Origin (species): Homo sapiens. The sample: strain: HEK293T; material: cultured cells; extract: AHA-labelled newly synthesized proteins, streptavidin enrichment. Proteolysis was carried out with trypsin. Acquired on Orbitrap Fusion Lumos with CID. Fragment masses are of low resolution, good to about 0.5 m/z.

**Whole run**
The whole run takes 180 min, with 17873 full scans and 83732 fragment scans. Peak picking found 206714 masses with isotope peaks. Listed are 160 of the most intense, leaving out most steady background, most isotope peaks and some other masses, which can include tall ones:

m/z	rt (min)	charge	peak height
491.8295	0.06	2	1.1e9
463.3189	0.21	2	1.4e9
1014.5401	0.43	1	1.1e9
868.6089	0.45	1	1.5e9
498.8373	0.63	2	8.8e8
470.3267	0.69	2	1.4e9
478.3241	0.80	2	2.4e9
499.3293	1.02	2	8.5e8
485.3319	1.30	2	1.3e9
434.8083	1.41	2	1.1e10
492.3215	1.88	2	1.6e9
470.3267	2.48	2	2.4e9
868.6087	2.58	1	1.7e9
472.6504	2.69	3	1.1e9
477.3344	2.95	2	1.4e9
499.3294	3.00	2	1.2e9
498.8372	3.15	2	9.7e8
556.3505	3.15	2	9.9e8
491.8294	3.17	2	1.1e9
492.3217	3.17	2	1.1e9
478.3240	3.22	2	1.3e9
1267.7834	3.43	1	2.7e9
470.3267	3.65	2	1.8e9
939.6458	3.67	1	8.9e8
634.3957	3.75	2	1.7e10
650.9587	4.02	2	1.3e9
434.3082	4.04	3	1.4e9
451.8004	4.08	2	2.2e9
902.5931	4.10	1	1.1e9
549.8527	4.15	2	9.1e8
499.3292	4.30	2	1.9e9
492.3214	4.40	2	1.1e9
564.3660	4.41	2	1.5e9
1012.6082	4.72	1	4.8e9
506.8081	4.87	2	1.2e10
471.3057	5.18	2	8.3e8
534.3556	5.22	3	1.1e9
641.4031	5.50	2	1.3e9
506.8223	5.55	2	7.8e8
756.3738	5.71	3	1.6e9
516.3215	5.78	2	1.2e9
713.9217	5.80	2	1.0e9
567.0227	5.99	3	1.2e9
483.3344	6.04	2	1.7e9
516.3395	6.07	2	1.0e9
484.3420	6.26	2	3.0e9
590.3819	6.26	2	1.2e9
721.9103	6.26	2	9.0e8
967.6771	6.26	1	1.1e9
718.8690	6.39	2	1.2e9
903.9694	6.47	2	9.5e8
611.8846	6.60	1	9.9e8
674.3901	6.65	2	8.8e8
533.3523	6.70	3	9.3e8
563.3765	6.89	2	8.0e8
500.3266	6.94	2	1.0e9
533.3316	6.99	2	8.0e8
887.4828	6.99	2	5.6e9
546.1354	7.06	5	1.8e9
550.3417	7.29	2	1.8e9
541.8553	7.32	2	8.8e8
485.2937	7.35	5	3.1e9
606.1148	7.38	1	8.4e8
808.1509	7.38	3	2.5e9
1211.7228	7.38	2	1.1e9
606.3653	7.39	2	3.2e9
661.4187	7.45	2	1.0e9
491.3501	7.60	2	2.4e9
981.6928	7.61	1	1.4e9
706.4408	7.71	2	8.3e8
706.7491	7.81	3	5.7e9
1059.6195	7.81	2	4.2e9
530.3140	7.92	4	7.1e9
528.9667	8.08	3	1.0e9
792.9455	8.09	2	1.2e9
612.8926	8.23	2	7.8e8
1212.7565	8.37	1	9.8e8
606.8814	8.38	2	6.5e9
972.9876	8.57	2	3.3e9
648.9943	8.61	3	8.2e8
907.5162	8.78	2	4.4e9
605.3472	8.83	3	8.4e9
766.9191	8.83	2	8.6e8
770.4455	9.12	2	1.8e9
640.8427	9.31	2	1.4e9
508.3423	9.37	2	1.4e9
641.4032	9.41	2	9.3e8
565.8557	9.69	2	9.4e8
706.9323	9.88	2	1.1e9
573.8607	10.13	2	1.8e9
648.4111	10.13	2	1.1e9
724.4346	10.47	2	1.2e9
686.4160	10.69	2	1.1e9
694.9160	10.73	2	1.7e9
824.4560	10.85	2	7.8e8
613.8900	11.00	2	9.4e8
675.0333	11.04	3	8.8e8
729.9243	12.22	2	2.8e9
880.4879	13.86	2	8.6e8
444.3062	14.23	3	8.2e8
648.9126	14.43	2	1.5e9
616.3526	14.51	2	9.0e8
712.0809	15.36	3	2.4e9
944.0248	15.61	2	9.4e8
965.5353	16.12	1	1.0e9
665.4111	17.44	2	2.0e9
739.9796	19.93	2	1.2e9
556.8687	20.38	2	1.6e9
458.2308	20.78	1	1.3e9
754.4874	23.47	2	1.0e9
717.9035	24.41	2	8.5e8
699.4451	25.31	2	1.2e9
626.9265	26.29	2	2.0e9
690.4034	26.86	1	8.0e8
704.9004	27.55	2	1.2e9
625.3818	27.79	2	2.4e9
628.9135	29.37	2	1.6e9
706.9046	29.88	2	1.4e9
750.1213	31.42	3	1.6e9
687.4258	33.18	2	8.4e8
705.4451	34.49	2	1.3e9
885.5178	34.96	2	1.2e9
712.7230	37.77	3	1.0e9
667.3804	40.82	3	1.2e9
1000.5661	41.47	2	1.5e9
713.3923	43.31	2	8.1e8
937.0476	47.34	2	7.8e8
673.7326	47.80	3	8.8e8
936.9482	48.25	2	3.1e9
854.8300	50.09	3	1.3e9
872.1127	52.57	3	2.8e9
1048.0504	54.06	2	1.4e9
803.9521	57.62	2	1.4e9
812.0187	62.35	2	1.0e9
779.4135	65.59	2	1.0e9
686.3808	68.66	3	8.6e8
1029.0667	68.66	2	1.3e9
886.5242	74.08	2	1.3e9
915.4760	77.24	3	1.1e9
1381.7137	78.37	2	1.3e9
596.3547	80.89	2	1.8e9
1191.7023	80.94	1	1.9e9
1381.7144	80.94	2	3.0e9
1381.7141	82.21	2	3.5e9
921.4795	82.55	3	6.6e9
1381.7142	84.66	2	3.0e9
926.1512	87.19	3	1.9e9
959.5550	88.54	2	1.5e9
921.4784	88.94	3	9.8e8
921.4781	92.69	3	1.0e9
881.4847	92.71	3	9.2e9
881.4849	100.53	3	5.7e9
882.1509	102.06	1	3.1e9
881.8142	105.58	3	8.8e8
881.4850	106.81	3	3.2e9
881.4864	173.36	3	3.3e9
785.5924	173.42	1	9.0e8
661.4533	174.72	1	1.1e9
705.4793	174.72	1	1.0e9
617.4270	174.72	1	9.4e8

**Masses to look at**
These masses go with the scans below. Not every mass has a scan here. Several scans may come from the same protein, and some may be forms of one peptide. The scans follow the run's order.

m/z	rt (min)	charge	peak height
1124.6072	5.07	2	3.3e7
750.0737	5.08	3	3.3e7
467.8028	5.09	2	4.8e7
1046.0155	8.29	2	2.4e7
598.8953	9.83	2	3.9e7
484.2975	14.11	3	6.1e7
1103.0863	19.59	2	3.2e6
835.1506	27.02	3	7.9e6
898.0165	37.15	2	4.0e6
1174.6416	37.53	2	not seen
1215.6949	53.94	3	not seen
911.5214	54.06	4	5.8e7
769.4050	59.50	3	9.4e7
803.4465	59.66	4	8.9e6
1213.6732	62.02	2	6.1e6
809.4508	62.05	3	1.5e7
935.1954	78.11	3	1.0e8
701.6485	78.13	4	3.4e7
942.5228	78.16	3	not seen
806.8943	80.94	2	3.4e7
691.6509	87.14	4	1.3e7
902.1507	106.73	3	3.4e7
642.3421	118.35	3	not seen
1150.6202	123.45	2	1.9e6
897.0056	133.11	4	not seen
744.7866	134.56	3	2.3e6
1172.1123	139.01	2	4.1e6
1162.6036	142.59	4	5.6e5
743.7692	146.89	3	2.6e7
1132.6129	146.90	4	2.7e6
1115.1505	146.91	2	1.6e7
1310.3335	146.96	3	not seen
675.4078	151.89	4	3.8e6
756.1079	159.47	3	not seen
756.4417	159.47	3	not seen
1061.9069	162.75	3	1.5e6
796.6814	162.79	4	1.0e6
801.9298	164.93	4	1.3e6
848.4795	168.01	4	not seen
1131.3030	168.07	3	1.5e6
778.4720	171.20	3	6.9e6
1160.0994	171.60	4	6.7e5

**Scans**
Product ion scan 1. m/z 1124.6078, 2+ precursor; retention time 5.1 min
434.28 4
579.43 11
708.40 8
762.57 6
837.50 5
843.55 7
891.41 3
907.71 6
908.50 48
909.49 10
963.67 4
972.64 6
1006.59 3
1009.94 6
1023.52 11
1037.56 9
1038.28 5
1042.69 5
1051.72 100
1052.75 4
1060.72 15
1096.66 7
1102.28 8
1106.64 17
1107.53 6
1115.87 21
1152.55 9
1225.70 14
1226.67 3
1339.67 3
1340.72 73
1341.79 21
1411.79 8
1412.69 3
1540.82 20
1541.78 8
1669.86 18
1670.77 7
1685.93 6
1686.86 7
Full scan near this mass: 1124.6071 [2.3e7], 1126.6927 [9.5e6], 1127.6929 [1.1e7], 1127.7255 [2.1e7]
Annotation:
b1	434.28
y2	579.43
y3	708.40
y4	837.50
y9^2+	843.55
y5-NH3	891.41
y5	908.50
y5 M+1	909.49
y6-NH3	1006.59
y6	1023.52
b10^2+	1051.72
b4	1096.66
precursor-H2O^2+	1115.87
y7	1152.55
b5	1225.70
b5 M+1	1226.67
b6	1340.72
b6 M+1	1341.79
b7	1411.79
b7 M+1	1412.69
b8	1540.82
b8 M+1	1541.78
b9	1669.86
b9 M+1	1670.77
y9	1685.93
y9 M+1	1686.86
Candidate: [+304.2071]-EETK[+304.2071]EDAEEK[+304.2071]Q
Confidence in the match: confident
Source protein: Ran-specific GTPase-activating protein (RANBP1, P43487)

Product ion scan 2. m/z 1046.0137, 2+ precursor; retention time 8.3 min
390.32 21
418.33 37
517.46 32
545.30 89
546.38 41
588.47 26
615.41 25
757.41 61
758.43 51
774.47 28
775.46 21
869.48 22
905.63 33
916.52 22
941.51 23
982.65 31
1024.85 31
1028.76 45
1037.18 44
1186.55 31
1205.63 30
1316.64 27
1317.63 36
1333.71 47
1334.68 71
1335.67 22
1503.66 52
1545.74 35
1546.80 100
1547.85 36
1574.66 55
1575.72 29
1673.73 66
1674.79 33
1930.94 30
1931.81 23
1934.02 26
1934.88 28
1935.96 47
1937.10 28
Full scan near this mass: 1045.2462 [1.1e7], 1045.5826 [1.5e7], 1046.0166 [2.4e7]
Annotation:
a1	390.32
b1	418.33
b2	517.46
y5	545.30
y5 M+1	546.38
b3	588.47
y7	757.41
b5	774.47
y8-NH3	869.48
b6	905.63
precursor-H2O^2+	1037.18
y11	1186.55
b9	1205.63
b10-H2O	1316.64
y12	1317.63
b10	1334.68
b10 M+1	1335.67
y14	1503.66
b12	1546.80
b12 M+1	1547.85
y15	1574.66
y15 M+1	1575.72
y16	1673.73
Candidate: [+304.2071]-LVAGEMGQN[+0.9840]EPDQGGQR
Confidence in the match: tentative
Next best: [+304.2071]-LVAGEMGQ[+0.9840]NEPDQGGQR (tentative)
Source protein: 3-hydroxyacyl-CoA dehydrogenase type-2 (HSD17B10, Q99714)

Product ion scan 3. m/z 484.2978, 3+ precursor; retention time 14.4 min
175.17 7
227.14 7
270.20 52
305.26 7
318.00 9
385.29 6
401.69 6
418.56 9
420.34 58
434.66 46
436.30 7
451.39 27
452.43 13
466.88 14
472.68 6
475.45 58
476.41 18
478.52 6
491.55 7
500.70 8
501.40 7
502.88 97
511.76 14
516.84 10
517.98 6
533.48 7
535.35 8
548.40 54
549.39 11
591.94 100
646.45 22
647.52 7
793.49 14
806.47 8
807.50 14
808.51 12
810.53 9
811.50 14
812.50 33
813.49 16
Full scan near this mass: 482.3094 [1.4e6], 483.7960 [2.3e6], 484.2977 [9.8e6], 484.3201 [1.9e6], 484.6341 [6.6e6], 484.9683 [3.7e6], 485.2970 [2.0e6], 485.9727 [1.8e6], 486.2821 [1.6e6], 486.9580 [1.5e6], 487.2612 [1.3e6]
Annotation:
y1	451.39
precursor-H2O^3+	478.52
y2 or b2	548.40
Candidate: [+304.2071]-QDLELPK[+304.2071]
Confidence in the match: doubtful
Source protein: Glycodelin (PAEP, P09466), if the peptide is right

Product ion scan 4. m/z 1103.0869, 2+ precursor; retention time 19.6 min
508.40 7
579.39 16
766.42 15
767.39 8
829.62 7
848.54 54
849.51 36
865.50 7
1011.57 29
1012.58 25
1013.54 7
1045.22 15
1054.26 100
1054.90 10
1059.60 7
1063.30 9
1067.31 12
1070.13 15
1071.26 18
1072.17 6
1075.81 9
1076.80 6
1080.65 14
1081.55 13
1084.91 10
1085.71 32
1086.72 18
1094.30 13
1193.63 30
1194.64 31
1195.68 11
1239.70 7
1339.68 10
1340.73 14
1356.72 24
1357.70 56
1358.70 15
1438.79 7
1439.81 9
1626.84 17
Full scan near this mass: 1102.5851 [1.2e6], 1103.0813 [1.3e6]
Annotation:
y2	508.40
y3	579.39
b5	766.42
b5 M+1	767.39
y6	848.54
y6 M+1	849.51
b6	865.50
y7	1011.57
precursor-H2O^2+	1094.30
b9	1194.64
b9 M+1	1195.68
y9	1239.70
b10-H2O	1339.68
y10	1340.73
b10	1357.70
b10 M+1	1358.70
y11	1439.81
b13	1626.84
Candidate: [+304.2071]-TSASDVTN[+0.9840]IYPGDAGK[+304.2071]
Confidence in the match: fairly confident
Source protein: Rab3 GTPase-activating protein catalytic subunit (RAB3GAP1, Q15042)

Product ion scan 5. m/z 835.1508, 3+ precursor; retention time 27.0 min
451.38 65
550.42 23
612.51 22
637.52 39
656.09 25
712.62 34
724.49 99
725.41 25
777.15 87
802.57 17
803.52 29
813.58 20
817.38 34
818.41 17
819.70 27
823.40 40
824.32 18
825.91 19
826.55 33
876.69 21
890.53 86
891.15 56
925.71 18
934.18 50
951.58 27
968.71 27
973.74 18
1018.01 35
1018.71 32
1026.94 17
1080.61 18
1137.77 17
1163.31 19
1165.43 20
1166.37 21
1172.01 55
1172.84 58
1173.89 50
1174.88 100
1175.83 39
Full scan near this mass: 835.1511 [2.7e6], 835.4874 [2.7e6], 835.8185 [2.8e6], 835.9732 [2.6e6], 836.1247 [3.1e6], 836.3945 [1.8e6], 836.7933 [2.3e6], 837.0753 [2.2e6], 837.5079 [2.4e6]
Annotation:
y1	451.38
y2	550.42
b5^2+	612.51
y3	637.52
b6^2+	656.09
b7^2+	712.62
y4	724.49
y4 M+1	725.41
b8^2+	777.15
b10^2+	890.53
b11^2+	934.18
y6	951.58
b12-H2O^2+	968.71
b13^2+	1026.94
y7	1080.61
Candidate: [+304.2071]-VK[+304.2071]EEESLENISSVK[+304.2071]
Confidence in the match: confident
Source protein: Rab3 GTPase-activating protein catalytic subunit (RAB3GAP1, Q15042)

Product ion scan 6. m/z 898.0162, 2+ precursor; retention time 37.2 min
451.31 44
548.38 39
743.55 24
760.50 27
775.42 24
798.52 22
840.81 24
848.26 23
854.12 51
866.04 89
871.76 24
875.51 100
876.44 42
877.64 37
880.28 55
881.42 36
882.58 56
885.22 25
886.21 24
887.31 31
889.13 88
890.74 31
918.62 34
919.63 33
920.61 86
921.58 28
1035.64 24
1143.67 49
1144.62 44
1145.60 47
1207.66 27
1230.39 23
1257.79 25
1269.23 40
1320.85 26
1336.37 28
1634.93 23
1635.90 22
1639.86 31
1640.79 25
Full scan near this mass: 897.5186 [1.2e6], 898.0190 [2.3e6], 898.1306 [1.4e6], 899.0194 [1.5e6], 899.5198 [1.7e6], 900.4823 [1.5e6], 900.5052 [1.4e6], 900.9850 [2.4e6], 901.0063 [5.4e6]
Annotation:
y1	451.31
b5	760.50
b6	875.51
b6 M+1	876.44
precursor-H2O^2+	889.13
y5	920.61
y5 M+1	921.58
y6	1035.64
y8	1207.66
y9	1320.85
Candidate: [+304.2071]-AVLGDDPQLMK[+304.2071]
Confidence in the match: confident
Source protein: TAF6-like RNA polymerase II p300/CBP-associated factor-associated factor 65 kDa subunit 6L (TAF6L, Q9Y6J9)

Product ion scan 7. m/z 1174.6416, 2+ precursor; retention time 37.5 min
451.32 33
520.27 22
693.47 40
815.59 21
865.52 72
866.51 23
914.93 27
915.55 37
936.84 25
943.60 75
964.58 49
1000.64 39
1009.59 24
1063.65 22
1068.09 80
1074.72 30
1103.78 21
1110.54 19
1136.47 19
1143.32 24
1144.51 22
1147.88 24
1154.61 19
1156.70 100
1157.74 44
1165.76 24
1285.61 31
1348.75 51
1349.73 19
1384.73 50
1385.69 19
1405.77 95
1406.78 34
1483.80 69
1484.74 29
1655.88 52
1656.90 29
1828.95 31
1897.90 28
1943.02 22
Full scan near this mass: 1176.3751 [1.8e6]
Annotation:
y1	451.32
b3	520.27
y3	693.47
b6	815.59
y5	865.52
y15^2+	914.93
b7 or y16^2+	943.60
y6	964.58
b8	1000.64
y7	1063.65
b10-H2O	1136.47
b10	1154.61
precursor-H2O^2+	1165.76
b11	1285.61
y10	1348.75
y10 M+1	1349.73
b12	1384.73
b12 M+1	1385.69
y11	1405.77
y11 M+1	1406.78
b13	1483.80
b13 M+1	1484.74
b15	1655.88
b15 M+1	1656.90
y15	1828.95
b17	1897.90
y17	1943.02
Candidate: [+304.2071]-TGGPPTQGPGMVVGDELK[+304.2071]
Confidence in the match: confident
Source protein: Protein transport protein Sec23B (SEC23B, Q15437)

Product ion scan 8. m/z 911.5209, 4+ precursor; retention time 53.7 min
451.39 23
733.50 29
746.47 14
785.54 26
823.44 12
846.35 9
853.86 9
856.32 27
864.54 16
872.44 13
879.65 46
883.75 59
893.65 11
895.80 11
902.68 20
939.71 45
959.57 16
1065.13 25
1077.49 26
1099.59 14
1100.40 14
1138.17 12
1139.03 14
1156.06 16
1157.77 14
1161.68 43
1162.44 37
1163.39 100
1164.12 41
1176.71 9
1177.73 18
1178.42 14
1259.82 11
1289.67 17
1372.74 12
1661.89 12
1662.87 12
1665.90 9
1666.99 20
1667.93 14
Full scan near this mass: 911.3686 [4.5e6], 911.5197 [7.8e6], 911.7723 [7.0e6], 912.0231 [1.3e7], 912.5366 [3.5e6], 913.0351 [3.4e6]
Annotation:
y1	451.39
y11^3+ or y7-H2O^2+	733.50
y13^3+	785.54
y14^3+	823.44
y15^3+	856.32
y2 or y10^2+	883.75
b11^2+	939.71
b6	1077.49
y11^2+	1099.59
b7	1176.71
y13^2+	1177.73
b17^2+	1259.82
b8	1289.67
Candidate: [+304.2071]-ETTYYDVLGVK[+304.2071]PNATQEELK[+304.2071]K[+304.2071]
Confidence in the match: fairly confident
Source protein: DnaJ homolog subfamily A member 1 (DNAJA1, P31689)

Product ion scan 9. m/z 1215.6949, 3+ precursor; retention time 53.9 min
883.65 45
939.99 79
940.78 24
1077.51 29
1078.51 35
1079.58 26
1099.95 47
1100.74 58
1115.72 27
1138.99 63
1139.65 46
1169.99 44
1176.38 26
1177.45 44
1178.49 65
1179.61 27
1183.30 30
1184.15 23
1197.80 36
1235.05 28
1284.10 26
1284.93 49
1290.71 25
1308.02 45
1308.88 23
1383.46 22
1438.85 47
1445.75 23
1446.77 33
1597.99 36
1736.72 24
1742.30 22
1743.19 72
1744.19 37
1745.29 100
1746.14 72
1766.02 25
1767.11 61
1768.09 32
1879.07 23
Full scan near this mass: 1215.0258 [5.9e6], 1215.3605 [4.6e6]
Annotation:
y2	883.65
b11^2+	939.99
b6	1077.51
y11^2+	1099.95
b7	1176.38
y15^2+	1284.10
b10	1445.75
y10	1766.02
Candidate: [+304.2071]-ETTYYDVLGVK[+304.2071]PNATQEELK[+304.2071]K[+304.2071] as its M+2 isotope
Confidence in the match: tentative
Next best: [+304.2071]-ETTYYDVLGVK[+304.2071]PN[+0.9840]ATQEELK[+304.2071]K[+304.2071] as its M+1 isotope (doubtful); [+304.2071]-ETTYYDVLGVK[+304.2071]PNATQ[+0.9840]EELK[+304.2071]K[+304.2071] as its M+1 isotope (doubtful)
Source protein: DnaJ homolog subfamily A member 1 (DNAJA1, P31689)

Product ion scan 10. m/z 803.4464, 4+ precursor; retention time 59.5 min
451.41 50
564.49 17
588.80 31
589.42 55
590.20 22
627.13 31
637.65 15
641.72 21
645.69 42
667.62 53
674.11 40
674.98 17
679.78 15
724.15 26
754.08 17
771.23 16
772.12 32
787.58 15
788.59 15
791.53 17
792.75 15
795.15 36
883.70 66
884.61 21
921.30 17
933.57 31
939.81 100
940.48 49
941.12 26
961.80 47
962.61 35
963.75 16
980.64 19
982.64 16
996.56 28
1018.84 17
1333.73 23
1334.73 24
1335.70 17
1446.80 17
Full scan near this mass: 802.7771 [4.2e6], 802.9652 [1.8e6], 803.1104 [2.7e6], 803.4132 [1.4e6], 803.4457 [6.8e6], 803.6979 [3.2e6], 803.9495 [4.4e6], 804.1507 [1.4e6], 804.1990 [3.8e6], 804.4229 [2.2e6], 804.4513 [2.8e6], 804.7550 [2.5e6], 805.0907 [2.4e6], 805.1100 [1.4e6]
Compared with scan 8, this peptide measures about 432.30 Da lighter. Shared peaks include scan 8's b11^2+ and y1. Shifted by that mass, divided by the ion's charge: scan 8's y11^2+ to 883.70 (y10^2+ here), y13^2+ to 961.80 (y12^2+ here), y13^3+ to 641.72 (y12^3+ here).
Annotation:
y1	451.41
y2	564.49
y10^3+	589.42
y12^3+	641.72
y9^2+	667.62
b9^2+	674.11
y10^2+	883.70
b11^2+	939.81
y12^2+	961.80
y9	1333.73
Candidate: [+304.2071]-ETTYYDVLGVK[+304.2071]PNATQEELK[+304.2071]
Confidence in the match: fairly confident
Source protein: DnaJ homolog subfamily A member 1 (DNAJA1, P31689)

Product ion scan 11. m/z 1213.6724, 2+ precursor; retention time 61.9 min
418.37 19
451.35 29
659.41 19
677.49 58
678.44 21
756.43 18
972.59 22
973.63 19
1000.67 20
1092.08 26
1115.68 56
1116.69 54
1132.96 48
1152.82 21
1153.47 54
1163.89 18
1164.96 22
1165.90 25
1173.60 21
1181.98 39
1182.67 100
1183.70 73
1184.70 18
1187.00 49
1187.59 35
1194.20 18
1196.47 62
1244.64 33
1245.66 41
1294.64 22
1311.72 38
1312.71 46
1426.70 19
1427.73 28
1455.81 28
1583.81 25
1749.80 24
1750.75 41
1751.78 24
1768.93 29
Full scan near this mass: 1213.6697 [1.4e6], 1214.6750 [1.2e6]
Annotation:
b1	418.37
y1	451.35
b3	659.41
y4	756.43
y6	972.59
b7	1000.67
b8	1115.68
y8	1182.67
y8 M+1	1183.70
b9	1244.64
y9-NH3	1294.64
y9	1311.72
y10	1426.70
Candidate: [+304.2071]-IIQGQGVDEPLSETGFK[+304.2071]
Confidence in the match: confident
Source protein: Fructose-2,6-bisphosphatase TIGAR (TIGAR, Q9NQ88)

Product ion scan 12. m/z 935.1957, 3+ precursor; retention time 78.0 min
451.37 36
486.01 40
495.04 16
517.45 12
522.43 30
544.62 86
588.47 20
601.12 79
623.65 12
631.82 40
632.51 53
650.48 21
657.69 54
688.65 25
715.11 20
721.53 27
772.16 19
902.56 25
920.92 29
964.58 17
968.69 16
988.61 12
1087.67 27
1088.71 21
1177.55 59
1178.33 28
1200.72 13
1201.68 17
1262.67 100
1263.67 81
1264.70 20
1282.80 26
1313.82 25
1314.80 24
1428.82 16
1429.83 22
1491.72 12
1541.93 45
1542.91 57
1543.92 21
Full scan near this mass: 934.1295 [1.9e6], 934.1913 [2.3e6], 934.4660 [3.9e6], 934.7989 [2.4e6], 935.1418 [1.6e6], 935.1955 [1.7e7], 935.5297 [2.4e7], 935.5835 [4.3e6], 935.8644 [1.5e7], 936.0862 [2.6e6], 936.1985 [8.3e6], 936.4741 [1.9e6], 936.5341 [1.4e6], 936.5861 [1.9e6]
Annotation:
y1	451.37
b8^2+	495.04
b2	517.45
y2	522.43
b10^2+	601.12
y10^2+	631.82
y3	650.48
b11^2+	657.69
y11^2+	688.65
b12^2+	715.11
y4	721.53
b16^2+	920.92
y7	964.58
b18-H2O^2+	968.69
b8	988.61
b9	1087.67
b9 M+1	1088.71
b22^2+	1177.55
b10	1200.72
y10	1262.67
y10 M+1	1263.67
b11	1313.82
b11 M+1	1314.80
b12	1428.82
b13	1541.93
Candidate: [+304.2071]-LVGQGASAVLLDLPNSGGEAQAK[+304.2071]
Confidence in the match: confident
Source protein: 3-hydroxyacyl-CoA dehydrogenase type-2 (HSD17B10, Q99714)

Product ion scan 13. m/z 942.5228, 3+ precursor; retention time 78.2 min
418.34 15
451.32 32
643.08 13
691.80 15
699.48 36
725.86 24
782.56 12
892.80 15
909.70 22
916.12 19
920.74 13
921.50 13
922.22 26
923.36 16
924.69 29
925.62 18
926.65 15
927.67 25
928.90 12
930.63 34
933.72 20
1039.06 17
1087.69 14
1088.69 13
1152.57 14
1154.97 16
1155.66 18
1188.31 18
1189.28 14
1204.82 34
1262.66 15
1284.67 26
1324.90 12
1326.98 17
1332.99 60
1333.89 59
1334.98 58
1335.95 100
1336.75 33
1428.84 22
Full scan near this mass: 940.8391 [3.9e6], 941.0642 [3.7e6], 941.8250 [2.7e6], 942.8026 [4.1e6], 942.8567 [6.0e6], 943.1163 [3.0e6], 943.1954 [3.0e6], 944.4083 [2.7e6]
Annotation: no assignments
Candidate: unassigned

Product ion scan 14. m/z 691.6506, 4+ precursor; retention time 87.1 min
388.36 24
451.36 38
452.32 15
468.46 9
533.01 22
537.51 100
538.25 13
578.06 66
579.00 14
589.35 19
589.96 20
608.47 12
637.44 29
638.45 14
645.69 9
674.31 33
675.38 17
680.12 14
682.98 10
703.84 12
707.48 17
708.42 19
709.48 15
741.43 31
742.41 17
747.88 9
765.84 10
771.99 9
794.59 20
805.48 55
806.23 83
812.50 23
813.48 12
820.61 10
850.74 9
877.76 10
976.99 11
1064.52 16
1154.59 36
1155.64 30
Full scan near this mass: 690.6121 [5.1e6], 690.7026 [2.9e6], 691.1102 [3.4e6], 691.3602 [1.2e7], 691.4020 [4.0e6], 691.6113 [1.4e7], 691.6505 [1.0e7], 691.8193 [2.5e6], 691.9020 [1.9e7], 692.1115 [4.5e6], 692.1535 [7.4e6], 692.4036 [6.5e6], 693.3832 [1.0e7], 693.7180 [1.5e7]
Annotation:
b6^2+	468.46
b7^2+	533.01
y11^2+	578.06
b3	608.47
b4	707.48
b9^2+	805.48
y7	812.50
y7 M+1	813.48
b5	820.61
y13^2+	850.74
b13^2+	976.99
b7	1064.52
y11	1154.59
y11 M+1	1155.64
Candidate: [+304.2071]-FGVVLDEIK[+304.2071]PSSAPELQAVR
Confidence in the match: fairly confident
Source protein: Coatomer subunit epsilon (COPE, O14579)

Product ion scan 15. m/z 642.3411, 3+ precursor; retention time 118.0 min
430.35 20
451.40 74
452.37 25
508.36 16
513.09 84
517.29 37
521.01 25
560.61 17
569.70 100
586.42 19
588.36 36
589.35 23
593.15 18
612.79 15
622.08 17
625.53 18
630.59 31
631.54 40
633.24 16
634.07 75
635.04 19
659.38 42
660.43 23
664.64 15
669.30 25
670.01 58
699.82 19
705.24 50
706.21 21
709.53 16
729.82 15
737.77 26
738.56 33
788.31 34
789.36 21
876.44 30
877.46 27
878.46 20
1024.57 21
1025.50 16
Annotation:
y8^2+	451.40
y4	517.29
y10^2+ or b7-H2O^2+	560.61
b7^2+	569.70
y5	588.36
b8^2+	634.07
y6	659.38
y6 M+1	660.43
b9^2+	669.30
b10^2+	705.24
y7	788.31
y7 M+1	789.36
b13^2+	876.44
b6	1024.57
b6 M+1	1025.50
Candidate: [+304.2071]-VEWSAFLEAADNLR
Confidence in the match: confident
Source protein: Multifunctional methyltransferase subunit TRM112-like protein (TRMT112, Q9UI30)

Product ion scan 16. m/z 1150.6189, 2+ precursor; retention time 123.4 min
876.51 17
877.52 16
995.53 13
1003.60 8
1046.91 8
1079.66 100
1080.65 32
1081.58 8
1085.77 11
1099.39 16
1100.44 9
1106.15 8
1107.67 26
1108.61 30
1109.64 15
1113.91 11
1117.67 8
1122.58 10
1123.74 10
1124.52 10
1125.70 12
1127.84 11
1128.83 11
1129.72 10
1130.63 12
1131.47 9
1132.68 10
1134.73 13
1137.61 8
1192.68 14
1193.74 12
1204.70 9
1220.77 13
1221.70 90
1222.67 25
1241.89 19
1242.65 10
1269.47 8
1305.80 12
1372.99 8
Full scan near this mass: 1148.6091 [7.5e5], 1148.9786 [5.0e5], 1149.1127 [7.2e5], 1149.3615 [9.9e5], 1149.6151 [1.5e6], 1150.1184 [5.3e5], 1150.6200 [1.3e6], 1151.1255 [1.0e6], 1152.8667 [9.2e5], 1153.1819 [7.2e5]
Annotation:
b5	995.53
y11	1079.66
y11 M+1	1080.65
b6	1108.61
b6 M+1	1109.64
y12	1192.68
b7-NH3	1204.70
b7	1221.70
b7 M+1	1222.67
y13	1305.80
Candidate: [+304.2071]-WENNFLIPGLASGPPDLR
Confidence in the match: tentative
Source protein: Rab3 GTPase-activating protein catalytic subunit (RAB3GAP1, Q15042), if the peptide is right

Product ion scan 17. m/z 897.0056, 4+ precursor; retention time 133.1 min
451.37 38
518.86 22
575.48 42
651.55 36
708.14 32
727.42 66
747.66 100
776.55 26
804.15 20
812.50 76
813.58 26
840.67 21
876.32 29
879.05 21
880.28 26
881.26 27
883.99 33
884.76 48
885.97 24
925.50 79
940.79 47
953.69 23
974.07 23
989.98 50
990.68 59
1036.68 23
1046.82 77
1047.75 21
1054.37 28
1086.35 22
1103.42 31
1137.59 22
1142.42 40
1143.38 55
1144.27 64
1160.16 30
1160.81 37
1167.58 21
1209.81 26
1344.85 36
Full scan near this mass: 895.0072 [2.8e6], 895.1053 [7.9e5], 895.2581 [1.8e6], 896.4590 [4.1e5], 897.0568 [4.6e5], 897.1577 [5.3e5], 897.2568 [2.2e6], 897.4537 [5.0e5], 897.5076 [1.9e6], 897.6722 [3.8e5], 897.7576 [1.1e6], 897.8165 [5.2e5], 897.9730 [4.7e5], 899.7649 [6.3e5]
Annotation:
y9^2+	651.55
y10^2+	708.14
b4	727.42
y11^2+	776.55
b12^2+	804.15
y7	812.50
y7 M+1	813.58
y12^2+	840.67
y13^2+	883.99
b20^3+ or a6	925.50
y14^2+	940.79
y15^2+ or b22^3+	989.98
b7-H2O	1036.68
y16^2+	1046.82
b7	1054.37
b17^2+	1086.35
y17^2+	1103.42
y18^2+	1160.16
b8	1167.58
y19^2+	1209.81
Candidate: [+304.2071]-DSGYPETLVNLIVLSQHLGK[+304.2071]PPEVTNR
Confidence in the match: confident
Source protein: Coatomer subunit epsilon (COPE, O14579)

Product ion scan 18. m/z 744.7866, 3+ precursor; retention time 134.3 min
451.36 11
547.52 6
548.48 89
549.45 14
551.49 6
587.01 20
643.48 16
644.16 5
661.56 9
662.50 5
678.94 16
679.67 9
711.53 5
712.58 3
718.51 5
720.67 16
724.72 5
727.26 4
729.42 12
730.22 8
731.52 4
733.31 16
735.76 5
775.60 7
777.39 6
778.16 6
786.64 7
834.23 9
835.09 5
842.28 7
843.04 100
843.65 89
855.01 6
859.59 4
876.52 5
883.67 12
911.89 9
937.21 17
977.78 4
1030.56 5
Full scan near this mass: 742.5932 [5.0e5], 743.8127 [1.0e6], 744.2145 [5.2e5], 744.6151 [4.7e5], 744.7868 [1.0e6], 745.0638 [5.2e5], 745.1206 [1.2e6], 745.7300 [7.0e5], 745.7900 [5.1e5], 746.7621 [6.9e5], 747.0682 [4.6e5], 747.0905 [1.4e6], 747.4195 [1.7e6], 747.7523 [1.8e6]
Annotation:
y1	451.36
y2	548.48
y2 M+1	549.45
b7^2+	551.49
b8^2+	587.01
b9^2+ or y3-H2O	643.48
y3	661.56
y3 M+1	662.50
b11-H2O^2+	720.67
b11^2+	729.42
y4	775.60
b12^2+	786.64
b13-H2O^2+	834.23
b13^2+	843.04
y5	876.52
Candidate: [+304.2071]-EVNLVELALATNIPK[+304.2071]
Confidence in the match: fairly confident
Source protein: TAF6-like RNA polymerase II p300/CBP-associated factor-associated factor 65 kDa subunit 6L (TAF6L, Q9Y6J9)

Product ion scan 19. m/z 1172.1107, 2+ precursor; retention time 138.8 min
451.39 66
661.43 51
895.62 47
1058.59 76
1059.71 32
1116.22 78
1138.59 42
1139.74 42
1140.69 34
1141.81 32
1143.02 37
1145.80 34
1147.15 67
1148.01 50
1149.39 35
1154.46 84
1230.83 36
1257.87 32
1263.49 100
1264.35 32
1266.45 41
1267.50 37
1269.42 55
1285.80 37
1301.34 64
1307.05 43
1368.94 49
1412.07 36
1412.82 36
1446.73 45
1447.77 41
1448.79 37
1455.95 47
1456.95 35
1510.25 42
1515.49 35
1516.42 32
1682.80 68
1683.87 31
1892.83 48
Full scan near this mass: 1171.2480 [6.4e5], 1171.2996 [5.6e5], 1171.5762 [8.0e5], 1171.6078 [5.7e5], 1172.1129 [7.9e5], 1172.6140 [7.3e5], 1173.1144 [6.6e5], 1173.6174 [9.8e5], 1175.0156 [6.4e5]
Annotation:
y1	451.39
b3	661.43
b5	895.62
b6	1058.59
b6 M+1	1059.71
y8	1285.80
b9	1446.73
b9 M+1	1447.77
y9	1448.79
y11	1682.80
y11 M+1	1683.87
b13	1892.83
Candidate: [+304.2071]-LQDAYYIFQEMADK[+304.2071]
Confidence in the match: fairly confident
Source protein: Coatomer subunit epsilon (COPE, O14579)

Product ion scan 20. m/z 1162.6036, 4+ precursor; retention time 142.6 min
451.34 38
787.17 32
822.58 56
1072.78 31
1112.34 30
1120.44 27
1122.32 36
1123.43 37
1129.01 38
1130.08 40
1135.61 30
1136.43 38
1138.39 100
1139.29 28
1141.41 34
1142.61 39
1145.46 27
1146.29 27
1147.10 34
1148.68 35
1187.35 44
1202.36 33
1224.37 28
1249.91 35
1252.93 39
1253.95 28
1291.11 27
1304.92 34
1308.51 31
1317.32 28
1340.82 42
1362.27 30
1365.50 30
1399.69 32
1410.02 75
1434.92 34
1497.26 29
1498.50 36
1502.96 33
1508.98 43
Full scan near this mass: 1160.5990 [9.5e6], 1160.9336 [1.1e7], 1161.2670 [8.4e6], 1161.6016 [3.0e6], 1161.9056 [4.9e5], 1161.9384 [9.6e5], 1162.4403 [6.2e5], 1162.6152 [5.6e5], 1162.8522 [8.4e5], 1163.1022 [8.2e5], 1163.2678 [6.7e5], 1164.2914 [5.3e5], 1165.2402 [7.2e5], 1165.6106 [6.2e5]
Annotation:
y1	451.34
b11^2+	787.17
b12^2+	822.58
b16^2+	1072.78
b17^2+	1123.43
y17^2+	1138.39
b19^2+	1187.35
y19^2+	1202.36
y20^2+	1252.93
y21^2+	1317.32
b34^3+	1362.27
b23^2+	1399.69
y23^2+ or b10	1410.02
y9	1434.92
y24^2+	1502.96
Candidate: [+304.2071]-VNPSQTHNNLYAWGQETGAPILTDDVSLQVFMDHLK[+304.2071]
Confidence in the match: fairly confident
Source protein: Protein transport protein Sec23B (SEC23B, Q15437)

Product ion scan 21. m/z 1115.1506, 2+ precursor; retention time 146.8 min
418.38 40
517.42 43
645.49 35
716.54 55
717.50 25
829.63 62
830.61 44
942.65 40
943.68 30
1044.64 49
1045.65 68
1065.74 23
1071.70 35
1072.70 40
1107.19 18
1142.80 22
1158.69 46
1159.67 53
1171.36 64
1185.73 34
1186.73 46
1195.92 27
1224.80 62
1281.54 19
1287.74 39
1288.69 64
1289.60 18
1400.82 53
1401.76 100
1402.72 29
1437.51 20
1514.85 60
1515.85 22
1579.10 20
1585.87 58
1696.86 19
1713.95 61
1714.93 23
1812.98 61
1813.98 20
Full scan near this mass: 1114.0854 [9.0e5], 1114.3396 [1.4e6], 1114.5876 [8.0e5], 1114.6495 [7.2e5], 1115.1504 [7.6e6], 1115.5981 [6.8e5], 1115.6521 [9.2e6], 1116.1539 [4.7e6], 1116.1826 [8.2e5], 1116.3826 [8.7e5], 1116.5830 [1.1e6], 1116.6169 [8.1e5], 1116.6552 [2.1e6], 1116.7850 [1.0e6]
Annotation:
b1	418.38
b2	517.42
b3	645.49
b4	716.54
b4 M+1	717.50
b5	829.63
b6	942.65
b6 M+1	943.68
y9	1044.64
b7	1071.70
y10	1158.69
b8	1185.73
y11	1287.74
y12	1400.82
b13	1713.95
b13 M+1	1714.93
Candidate: [+304.2071]-LVQAIIENPFLNGEVIR
Confidence in the match: confident
Source protein: 3-hydroxyacyl-CoA dehydrogenase type-2 (HSD17B10, Q99714)

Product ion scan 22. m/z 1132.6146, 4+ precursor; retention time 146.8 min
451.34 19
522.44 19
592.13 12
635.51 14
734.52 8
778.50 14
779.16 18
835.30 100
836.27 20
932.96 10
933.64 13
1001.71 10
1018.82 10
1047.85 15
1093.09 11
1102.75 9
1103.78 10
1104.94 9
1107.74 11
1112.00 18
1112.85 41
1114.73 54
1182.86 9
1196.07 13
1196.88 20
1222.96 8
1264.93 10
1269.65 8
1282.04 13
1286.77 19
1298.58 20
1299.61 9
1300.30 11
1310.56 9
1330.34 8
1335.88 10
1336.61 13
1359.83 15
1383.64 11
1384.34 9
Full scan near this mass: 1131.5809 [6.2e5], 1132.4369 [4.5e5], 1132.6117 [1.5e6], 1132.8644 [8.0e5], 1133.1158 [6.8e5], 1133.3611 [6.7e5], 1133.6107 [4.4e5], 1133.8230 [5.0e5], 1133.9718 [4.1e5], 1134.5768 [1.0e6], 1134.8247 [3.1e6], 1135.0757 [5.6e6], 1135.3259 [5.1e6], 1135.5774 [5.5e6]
Annotation:
y1	451.34
y2	522.44
b8^2+	592.13
y3	635.51
y4	734.52
b11^2+	778.50
b12^2+	835.30
b16^2+	1047.85
b17^2+	1112.00
b8	1182.86
b19^2+	1196.07
b21^2+	1310.56
y9	1336.61
Candidate: [+304.2071]-LTLLHNGEPLYIPVTQEPAPMTEDLLEEQSEVLAK[+304.2071] as its M+1 isotope
Confidence in the match: fairly confident
Source protein: Rab3 GTPase-activating protein catalytic subunit (RAB3GAP1, Q15042)

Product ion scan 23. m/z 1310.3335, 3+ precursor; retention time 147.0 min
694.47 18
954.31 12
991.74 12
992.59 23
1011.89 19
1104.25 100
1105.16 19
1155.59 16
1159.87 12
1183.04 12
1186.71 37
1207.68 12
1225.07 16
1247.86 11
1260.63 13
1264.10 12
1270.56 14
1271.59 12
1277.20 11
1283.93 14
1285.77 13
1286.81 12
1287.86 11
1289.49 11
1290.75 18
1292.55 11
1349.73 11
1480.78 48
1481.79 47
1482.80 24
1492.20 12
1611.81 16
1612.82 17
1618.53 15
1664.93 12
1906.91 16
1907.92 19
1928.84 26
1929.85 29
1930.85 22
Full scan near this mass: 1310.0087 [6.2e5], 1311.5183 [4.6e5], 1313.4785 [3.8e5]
Annotation:
b3	694.47
y17^2+	1011.89
b19^2+	1159.87
y20^2+	1183.04
b20^2+	1225.07
y22^2+	1290.75
b10	1349.73
y12	1480.78
y12 M+1	1481.79
y13	1611.81
y13 M+1	1612.82
y29^2+	1618.53
b13	1664.93
Candidate: [+304.2071]-NQFPPAYGGISEVN[+0.9840]QPAELMPQFSTIEYVIQR
Confidence in the match: doubtful
Next best: [+304.2071]-NQFPPAYGGISEVNQ[+0.9840]PAELMPQFSTIEYVIQR (doubtful); [+304.2071]-NQFPPAYGGISEVNQPAELMPQFSTIEYVIQR as its M+1 isotope (doubtful)
Source protein: Protein transport protein Sec23B (SEC23B, Q15437), if the peptide is right

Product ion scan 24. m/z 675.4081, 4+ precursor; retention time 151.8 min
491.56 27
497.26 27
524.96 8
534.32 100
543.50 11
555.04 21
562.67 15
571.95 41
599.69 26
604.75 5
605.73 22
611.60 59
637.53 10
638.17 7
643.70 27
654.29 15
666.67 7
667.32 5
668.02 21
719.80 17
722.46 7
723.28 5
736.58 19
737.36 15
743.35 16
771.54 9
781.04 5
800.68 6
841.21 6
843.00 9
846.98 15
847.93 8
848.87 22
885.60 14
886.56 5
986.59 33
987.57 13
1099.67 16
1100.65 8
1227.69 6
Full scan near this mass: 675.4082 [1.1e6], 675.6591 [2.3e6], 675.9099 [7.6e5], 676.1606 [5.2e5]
Annotation:
y5	543.50
b4^2+	555.04
b9^3+	571.95
b5^2+	611.60
b11^3+	643.70
b6^2+	668.02
b13^3+	719.80
b7^2+	736.58
b14^3+	743.35
y7	771.54
b15^3+	781.04
b8^2+	800.68
y8	885.60
y8 M+1	886.56
y9	986.59
y9 M+1	987.57
y10	1099.67
y10 M+1	1100.65
y11	1227.69
Candidate: [+304.2071]-K[+304.2071]LEEIIHQITNVEALIAR
Confidence in the match: confident
Source protein: Rab3 GTPase-activating protein catalytic subunit (RAB3GAP1, Q15042)

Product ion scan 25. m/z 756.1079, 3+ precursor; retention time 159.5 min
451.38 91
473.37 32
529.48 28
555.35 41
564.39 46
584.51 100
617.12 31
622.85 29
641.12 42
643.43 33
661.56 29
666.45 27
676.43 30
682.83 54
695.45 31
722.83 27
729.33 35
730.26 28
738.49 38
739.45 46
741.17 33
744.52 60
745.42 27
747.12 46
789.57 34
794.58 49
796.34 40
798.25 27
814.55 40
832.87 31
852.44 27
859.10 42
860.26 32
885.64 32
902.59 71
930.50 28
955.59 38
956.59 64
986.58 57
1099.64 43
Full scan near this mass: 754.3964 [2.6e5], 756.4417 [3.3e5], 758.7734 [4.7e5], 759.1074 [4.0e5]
Against scan 24, the neutral mass is about 432.30 Da lighter. The peaks in common include that scan's y8, y9 and y10. Moved by the same mass, divided by the ion's charge: that scan's b8^2+ to 584.51 (b7^2+ here).
Annotation:
b7^2+	584.51
b8^2+	641.12
b3	676.43
y12^2+	682.83
y13^2+	739.45
b4	789.57
y14^2+	796.34
b11^2+	798.25
y8	885.64
b5	902.59
y9	986.58
y10	1099.64
Candidate: [+304.2071]-LEEIIHQITNVEALIAR
Confidence in the match: confident
Source protein: Rab3 GTPase-activating protein catalytic subunit (RAB3GAP1, Q15042)

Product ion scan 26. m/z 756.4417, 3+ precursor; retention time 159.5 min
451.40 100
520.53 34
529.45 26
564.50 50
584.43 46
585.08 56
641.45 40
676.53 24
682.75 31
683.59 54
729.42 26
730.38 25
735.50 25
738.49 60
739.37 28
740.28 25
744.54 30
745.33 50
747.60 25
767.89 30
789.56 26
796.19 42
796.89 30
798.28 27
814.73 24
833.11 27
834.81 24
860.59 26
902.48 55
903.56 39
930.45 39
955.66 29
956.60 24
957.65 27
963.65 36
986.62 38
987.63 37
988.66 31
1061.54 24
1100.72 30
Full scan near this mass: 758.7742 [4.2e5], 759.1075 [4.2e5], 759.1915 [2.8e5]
Annotation:
b6^2+	520.53
b2-H2O	529.45
b7^2+	584.43
b3	676.53
b4	789.56
y14^2+	796.19
b11^2+	798.28
y15^2+	860.59
b5	902.48
b5 M+1	903.56
y9	986.62
Candidate: [+304.2071]-LEEIIHQITNVEALIAR as its M+1 isotope
Confidence in the match: fairly confident
Source protein: Rab3 GTPase-activating protein catalytic subunit (RAB3GAP1, Q15042)

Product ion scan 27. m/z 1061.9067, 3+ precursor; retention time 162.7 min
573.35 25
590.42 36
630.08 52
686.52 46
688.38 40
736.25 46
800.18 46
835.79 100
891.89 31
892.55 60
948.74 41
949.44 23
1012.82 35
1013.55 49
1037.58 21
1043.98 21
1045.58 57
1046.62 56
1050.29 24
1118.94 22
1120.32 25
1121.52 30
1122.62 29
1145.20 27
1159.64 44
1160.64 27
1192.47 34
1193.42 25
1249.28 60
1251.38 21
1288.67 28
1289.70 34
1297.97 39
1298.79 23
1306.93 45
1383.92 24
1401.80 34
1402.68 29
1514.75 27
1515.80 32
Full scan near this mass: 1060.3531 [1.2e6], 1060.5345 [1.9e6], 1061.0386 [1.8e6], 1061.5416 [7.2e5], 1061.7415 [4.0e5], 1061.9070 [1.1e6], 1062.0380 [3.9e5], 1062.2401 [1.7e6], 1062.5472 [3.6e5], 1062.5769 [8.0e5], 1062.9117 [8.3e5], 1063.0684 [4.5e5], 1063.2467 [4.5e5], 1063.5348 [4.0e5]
Annotation:
y5	573.35
b3	590.42
b9^2+	630.08
b10^2+	686.52
y6	688.38
b11^2+	736.25
b12^2+	800.18
b13^2+	835.79
b14^2+	891.89
b15^2+	948.74
b16^2+	1013.55
y9	1045.58
b18^2+	1118.94
b8	1121.52
y10	1159.64
y10 M+1	1160.64
b19^2+	1192.47
y22^2+	1249.28
y11	1288.67
y23^2+	1297.97
y25^2+	1383.92
y12	1401.80
y12 M+1	1402.68
y13	1514.75
Candidate: [+304.2071]-LGDPAEYAHLVQAIIENPFLN[+0.9840]GEVIR
Confidence in the match: fairly confident
Source protein: 3-hydroxyacyl-CoA dehydrogenase type-2 (HSD17B10, Q99714)

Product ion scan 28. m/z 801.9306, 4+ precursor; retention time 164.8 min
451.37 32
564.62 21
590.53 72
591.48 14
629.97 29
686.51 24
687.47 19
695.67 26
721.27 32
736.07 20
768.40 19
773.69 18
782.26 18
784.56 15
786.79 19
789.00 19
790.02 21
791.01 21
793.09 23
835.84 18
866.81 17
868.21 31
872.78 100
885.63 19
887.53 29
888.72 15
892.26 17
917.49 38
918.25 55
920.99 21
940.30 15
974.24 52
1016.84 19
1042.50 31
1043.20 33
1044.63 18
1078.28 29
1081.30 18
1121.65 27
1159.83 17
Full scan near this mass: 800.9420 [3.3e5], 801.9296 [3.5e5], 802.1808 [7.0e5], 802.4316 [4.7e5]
Annotation:
b3	590.53
b3 M+1	591.48
b9^2+	629.97
b10^2+	686.51
y6 or b4	687.47
y18^3+	695.67
b11^2+	736.07
y13^2+	768.40
y20^3+	773.69
b13^2+	835.84
y15^2+	868.21
y23^3+	872.78
b6	887.53
b6 M+1	888.72
b14^2+	892.26
y16^2+	917.49
y17^2+	974.24
y18^2+	1042.50
y9	1044.63
y19^2+	1078.28
b17^2+	1081.30
b8	1121.65
y20^2+	1159.83
Candidate: [+304.2071]-LGDPAEYAHLVQAIIENPFLNGEVIR, carrying a sodium ion in place of a proton (+21.982 Da) at an undetermined site
Confidence in the match: tentative
Source protein: 3-hydroxyacyl-CoA dehydrogenase type-2 (HSD17B10, Q99714), if the peptide is right

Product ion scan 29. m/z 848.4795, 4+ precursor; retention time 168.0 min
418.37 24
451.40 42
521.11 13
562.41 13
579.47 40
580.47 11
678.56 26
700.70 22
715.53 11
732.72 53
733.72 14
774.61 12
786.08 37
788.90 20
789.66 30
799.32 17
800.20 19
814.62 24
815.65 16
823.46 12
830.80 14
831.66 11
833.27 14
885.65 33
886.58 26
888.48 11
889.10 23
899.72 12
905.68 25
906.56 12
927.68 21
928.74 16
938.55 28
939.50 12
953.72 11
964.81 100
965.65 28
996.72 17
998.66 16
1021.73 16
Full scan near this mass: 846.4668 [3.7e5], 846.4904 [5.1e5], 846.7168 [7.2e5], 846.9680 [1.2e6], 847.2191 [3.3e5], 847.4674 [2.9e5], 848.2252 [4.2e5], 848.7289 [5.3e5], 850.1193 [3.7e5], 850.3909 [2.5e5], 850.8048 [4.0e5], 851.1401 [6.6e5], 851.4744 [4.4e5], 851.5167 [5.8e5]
Annotation:
b1	418.37
y1	451.40
y2-NH3	562.41
y2	579.47
y2 M+1	580.47
y3	678.56
b4	715.53
y10^2+	732.72
y4-NH3	774.61
b5	814.62
b5 M+1	815.65
b6	927.68
b15^2+	964.81
y15^2+	996.72
Candidate: [+304.2071]-IPSLVILDDESEAQLPEFLADIVQK[+304.2071]
Confidence in the match: confident
Source protein: Sacsin (SACS, Q9NZJ4)

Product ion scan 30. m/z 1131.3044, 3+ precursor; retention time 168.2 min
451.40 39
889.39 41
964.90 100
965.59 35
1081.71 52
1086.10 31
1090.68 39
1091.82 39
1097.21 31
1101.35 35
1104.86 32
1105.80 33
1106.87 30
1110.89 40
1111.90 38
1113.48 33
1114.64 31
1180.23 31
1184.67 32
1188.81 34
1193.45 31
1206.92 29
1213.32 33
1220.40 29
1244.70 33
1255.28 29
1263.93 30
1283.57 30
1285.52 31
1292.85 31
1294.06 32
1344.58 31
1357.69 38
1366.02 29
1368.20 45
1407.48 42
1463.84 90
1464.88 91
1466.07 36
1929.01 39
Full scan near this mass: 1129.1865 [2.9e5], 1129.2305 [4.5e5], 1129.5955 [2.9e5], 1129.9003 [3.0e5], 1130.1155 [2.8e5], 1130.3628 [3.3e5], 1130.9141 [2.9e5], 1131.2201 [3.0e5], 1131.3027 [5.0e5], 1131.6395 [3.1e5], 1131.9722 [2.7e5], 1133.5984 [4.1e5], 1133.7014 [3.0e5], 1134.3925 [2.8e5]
Annotation:
y1	451.40
y13^2+	889.39
b15^2+	964.90
y7	1090.68
b22^2+	1357.69
b23^2+	1407.48
y10	1463.84
y10 M+1	1464.88
b15	1929.01
Candidate: [+304.2071]-IPSLVILDDESEAQ[+0.9840]LPEFLADIVQK[+304.2071]
Confidence in the match: doubtful
Next best: [+304.2071]-IPSLVILDDESEAQLPEFLADIVQK[+304.2071] as its M+1 isotope (doubtful)
Source protein: Sacsin (SACS, Q9NZJ4), if the peptide is right

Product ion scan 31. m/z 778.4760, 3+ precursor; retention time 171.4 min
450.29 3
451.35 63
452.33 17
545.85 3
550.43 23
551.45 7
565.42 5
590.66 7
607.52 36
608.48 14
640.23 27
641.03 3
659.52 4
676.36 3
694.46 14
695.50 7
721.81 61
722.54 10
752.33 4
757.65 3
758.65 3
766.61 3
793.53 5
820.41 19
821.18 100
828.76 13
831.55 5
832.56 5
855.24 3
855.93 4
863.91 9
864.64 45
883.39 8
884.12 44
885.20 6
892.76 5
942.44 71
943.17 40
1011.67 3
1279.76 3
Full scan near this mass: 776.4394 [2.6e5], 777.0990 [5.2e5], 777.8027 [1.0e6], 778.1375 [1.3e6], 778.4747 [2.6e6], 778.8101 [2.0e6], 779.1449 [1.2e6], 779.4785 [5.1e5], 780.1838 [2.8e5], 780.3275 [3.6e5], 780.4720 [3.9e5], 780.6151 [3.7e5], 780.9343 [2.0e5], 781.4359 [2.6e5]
Annotation:
y1	451.35
y1 M+1	452.33
y2	550.43
y2 M+1	551.45
y3	607.52
y3 M+1	608.48
b9^2+	640.23
b4	659.52
y4	694.46
y4 M+1	695.50
b10^2+	721.81
y5	793.53
b12^2+	820.41
b13^2+	863.91
b15^2+	942.44
Candidate: [+304.2071]-IGALLPYFVYVVSGVK[+304.2071]
Confidence in the match: fairly confident
Source protein: TAF6-like RNA polymerase II p300/CBP-associated factor-associated factor 65 kDa subunit 6L (TAF6L, Q9Y6J9)

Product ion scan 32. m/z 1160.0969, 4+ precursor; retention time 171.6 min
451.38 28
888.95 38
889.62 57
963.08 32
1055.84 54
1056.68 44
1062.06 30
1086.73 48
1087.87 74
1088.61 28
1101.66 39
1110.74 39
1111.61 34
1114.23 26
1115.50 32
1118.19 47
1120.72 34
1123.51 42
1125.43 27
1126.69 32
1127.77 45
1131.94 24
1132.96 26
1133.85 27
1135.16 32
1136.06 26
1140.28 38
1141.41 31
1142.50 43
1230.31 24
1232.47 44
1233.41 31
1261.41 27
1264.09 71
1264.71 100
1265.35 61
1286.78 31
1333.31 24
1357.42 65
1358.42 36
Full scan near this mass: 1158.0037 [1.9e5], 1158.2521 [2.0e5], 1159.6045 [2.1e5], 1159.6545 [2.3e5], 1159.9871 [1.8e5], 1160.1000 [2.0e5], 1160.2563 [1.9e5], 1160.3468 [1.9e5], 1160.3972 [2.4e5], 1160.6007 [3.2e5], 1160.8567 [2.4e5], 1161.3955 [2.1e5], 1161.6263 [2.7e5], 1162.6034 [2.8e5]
Annotation:
y1	451.38
y19^2+	1087.87
y8	1110.74
y8 M+1	1111.61
y22^2+	1264.09
y23^2+	1357.42
Candidate: [+304.2071]-FTYVLQDWQQYFWPQQPPDIDALVGGEVGGLEFGK[+304.2071] as its M+1 isotope
Confidence in the match: tentative
Source protein: Rab3 GTPase-activating protein catalytic subunit (RAB3GAP1, Q15042), if the peptide is right

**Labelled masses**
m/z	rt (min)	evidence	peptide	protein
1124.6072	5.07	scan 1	[+304.2071]-EETK[+304.2071]EDAEEK[+304.2071]Q	RANBP1
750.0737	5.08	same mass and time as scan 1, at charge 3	[+304.2071]-EETK[+304.2071]EDAEEK[+304.2071]Q	RANBP1
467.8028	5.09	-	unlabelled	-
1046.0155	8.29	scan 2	[+304.2071]-LVAGEMGQN[+0.9840]EPDQGGQR (site uncertain)	HSD17B10
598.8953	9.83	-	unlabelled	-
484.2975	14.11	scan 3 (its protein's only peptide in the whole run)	[+304.2071]-QDLELPK[+304.2071] (only a guess)	PAEP, if the peptide is right (rests on one peptide)
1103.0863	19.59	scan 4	[+304.2071]-TSASDVTN[+0.9840]IYPGDAGK[+304.2071]	RAB3GAP1
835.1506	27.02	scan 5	[+304.2071]-VK[+304.2071]EEESLENISSVK[+304.2071]	RAB3GAP1
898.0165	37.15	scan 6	[+304.2071]-AVLGDDPQLMK[+304.2071]	TAF6L
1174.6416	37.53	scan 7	[+304.2071]-TGGPPTQGPGMVVGDELK[+304.2071]	SEC23B
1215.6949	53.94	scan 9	[+304.2071]-ETTYYDVLGVK[+304.2071]PNATQEELK[+304.2071]K[+304.2071] as its M+2 isotope (uncertain)	DNAJA1
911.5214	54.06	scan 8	[+304.2071]-ETTYYDVLGVK[+304.2071]PNATQEELK[+304.2071]K[+304.2071]	DNAJA1
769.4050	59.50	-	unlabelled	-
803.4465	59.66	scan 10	[+304.2071]-ETTYYDVLGVK[+304.2071]PNATQEELK[+304.2071]	DNAJA1
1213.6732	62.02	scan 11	[+304.2071]-IIQGQGVDEPLSETGFK[+304.2071]	TIGAR
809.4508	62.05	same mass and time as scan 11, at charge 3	[+304.2071]-IIQGQGVDEPLSETGFK[+304.2071]	TIGAR
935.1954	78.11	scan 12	[+304.2071]-LVGQGASAVLLDLPNSGGEAQAK[+304.2071]	HSD17B10
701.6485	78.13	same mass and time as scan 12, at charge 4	[+304.2071]-LVGQGASAVLLDLPNSGGEAQAK[+304.2071]	HSD17B10
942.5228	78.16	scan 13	unlabelled	-
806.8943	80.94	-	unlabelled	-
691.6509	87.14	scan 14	[+304.2071]-FGVVLDEIK[+304.2071]PSSAPELQAVR	COPE
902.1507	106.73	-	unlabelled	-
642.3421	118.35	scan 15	[+304.2071]-VEWSAFLEAADNLR	TRMT112
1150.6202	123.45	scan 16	[+304.2071]-WENNFLIPGLASGPPDLR (uncertain)	RAB3GAP1, if the peptide is right
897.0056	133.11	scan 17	[+304.2071]-DSGYPETLVNLIVLSQHLGK[+304.2071]PPEVTNR	COPE
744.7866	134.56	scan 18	[+304.2071]-EVNLVELALATNIPK[+304.2071]	TAF6L
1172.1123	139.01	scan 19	[+304.2071]-LQDAYYIFQEMADK[+304.2071]	COPE
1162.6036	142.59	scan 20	[+304.2071]-VNPSQTHNNLYAWGQETGAPILTDDVSLQVFMDHLK[+304.2071]	SEC23B
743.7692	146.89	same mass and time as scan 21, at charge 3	[+304.2071]-LVQAIIENPFLNGEVIR	HSD17B10
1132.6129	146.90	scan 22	[+304.2071]-LTLLHNGEPLYIPVTQEPAPMTEDLLEEQSEVLAK[+304.2071] as its M+1 isotope	RAB3GAP1
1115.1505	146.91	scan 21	[+304.2071]-LVQAIIENPFLNGEVIR	HSD17B10
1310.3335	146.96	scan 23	[+304.2071]-NQFPPAYGGISEVN[+0.9840]QPAELMPQFSTIEYVIQR (only a guess)	SEC23B, if the peptide is right
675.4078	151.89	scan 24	[+304.2071]-K[+304.2071]LEEIIHQITNVEALIAR	RAB3GAP1
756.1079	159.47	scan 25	[+304.2071]-LEEIIHQITNVEALIAR	RAB3GAP1
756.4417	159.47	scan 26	[+304.2071]-LEEIIHQITNVEALIAR as its M+1 isotope	RAB3GAP1
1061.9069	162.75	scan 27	[+304.2071]-LGDPAEYAHLVQAIIENPFLN[+0.9840]GEVIR	HSD17B10
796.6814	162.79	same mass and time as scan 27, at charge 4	[+304.2071]-LGDPAEYAHLVQAIIENPFLN[+0.9840]GEVIR	HSD17B10
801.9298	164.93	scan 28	[+304.2071]-LGDPAEYAHLVQAIIENPFLNGEVIR, carrying a sodium ion in place of a proton (+21.982 Da) at an undetermined site (only a guess)	HSD17B10, if the peptide is right
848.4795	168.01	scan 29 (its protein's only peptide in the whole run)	[+304.2071]-IPSLVILDDESEAQLPEFLADIVQK[+304.2071]	SACS (rests on one peptide)
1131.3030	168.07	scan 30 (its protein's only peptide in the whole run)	[+304.2071]-IPSLVILDDESEAQ[+0.9840]LPEFLADIVQK[+304.2071] (only a guess)	SACS, if the peptide is right (rests on one peptide)
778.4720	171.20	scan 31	[+304.2071]-IGALLPYFVYVVSGVK[+304.2071]	TAF6L
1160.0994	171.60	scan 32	[+304.2071]-FTYVLQDWQQYFWPQQPPDIDALVGGEVGGLEFGK[+304.2071] as its M+1 isotope (only a guess)	RAB3GAP1, if the peptide is right

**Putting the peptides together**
- Scans 2, 12, 21 and 27: 4 peptides of 3-hydroxyacyl-CoA dehydrogenase type-2 (HSD17B10, Q99714). These scans cover residues 30-52, 131-147 and 227-252 of its 261 residues. Scan 28 may belong here too.
- Scans 4, 5, 22, 24, 25 and 26: 5 peptides of Rab3 GTPase-activating protein catalytic subunit (RAB3GAP1, Q15042). These scans cover residues 536-551, 626-660, 792-805 and 828-845 of its 981 residues. Scans 16 and 32 may belong here too.
- Scans 6, 18 and 31: 3 peptides of TAF6-like RNA polymerase II p300/CBP-associated factor-associated factor 65 kDa subunit 6L (TAF6L, Q9Y6J9). These scans cover residues 106-120, 167-177 and 189-204 of its 622 residues.
- Scans 7 and 20: 2 peptides of Protein transport protein Sec23B (SEC23B, Q15437). These scans cover residues 292-309 and 724-759 of its 767 residues. Scan 23 may belong here too.
- Scans 8, 9 and 10: 2 peptides of DnaJ homolog subfamily A member 1 (DNAJA1, P31689). These scans cover residues 4-24 of its 397 residues.
- Scans 14, 17 and 19: 3 peptides of Coatomer subunit epsilon (COPE, O14579). These scans cover residues 66-85, 198-211 and 246-272 of its 308 residues.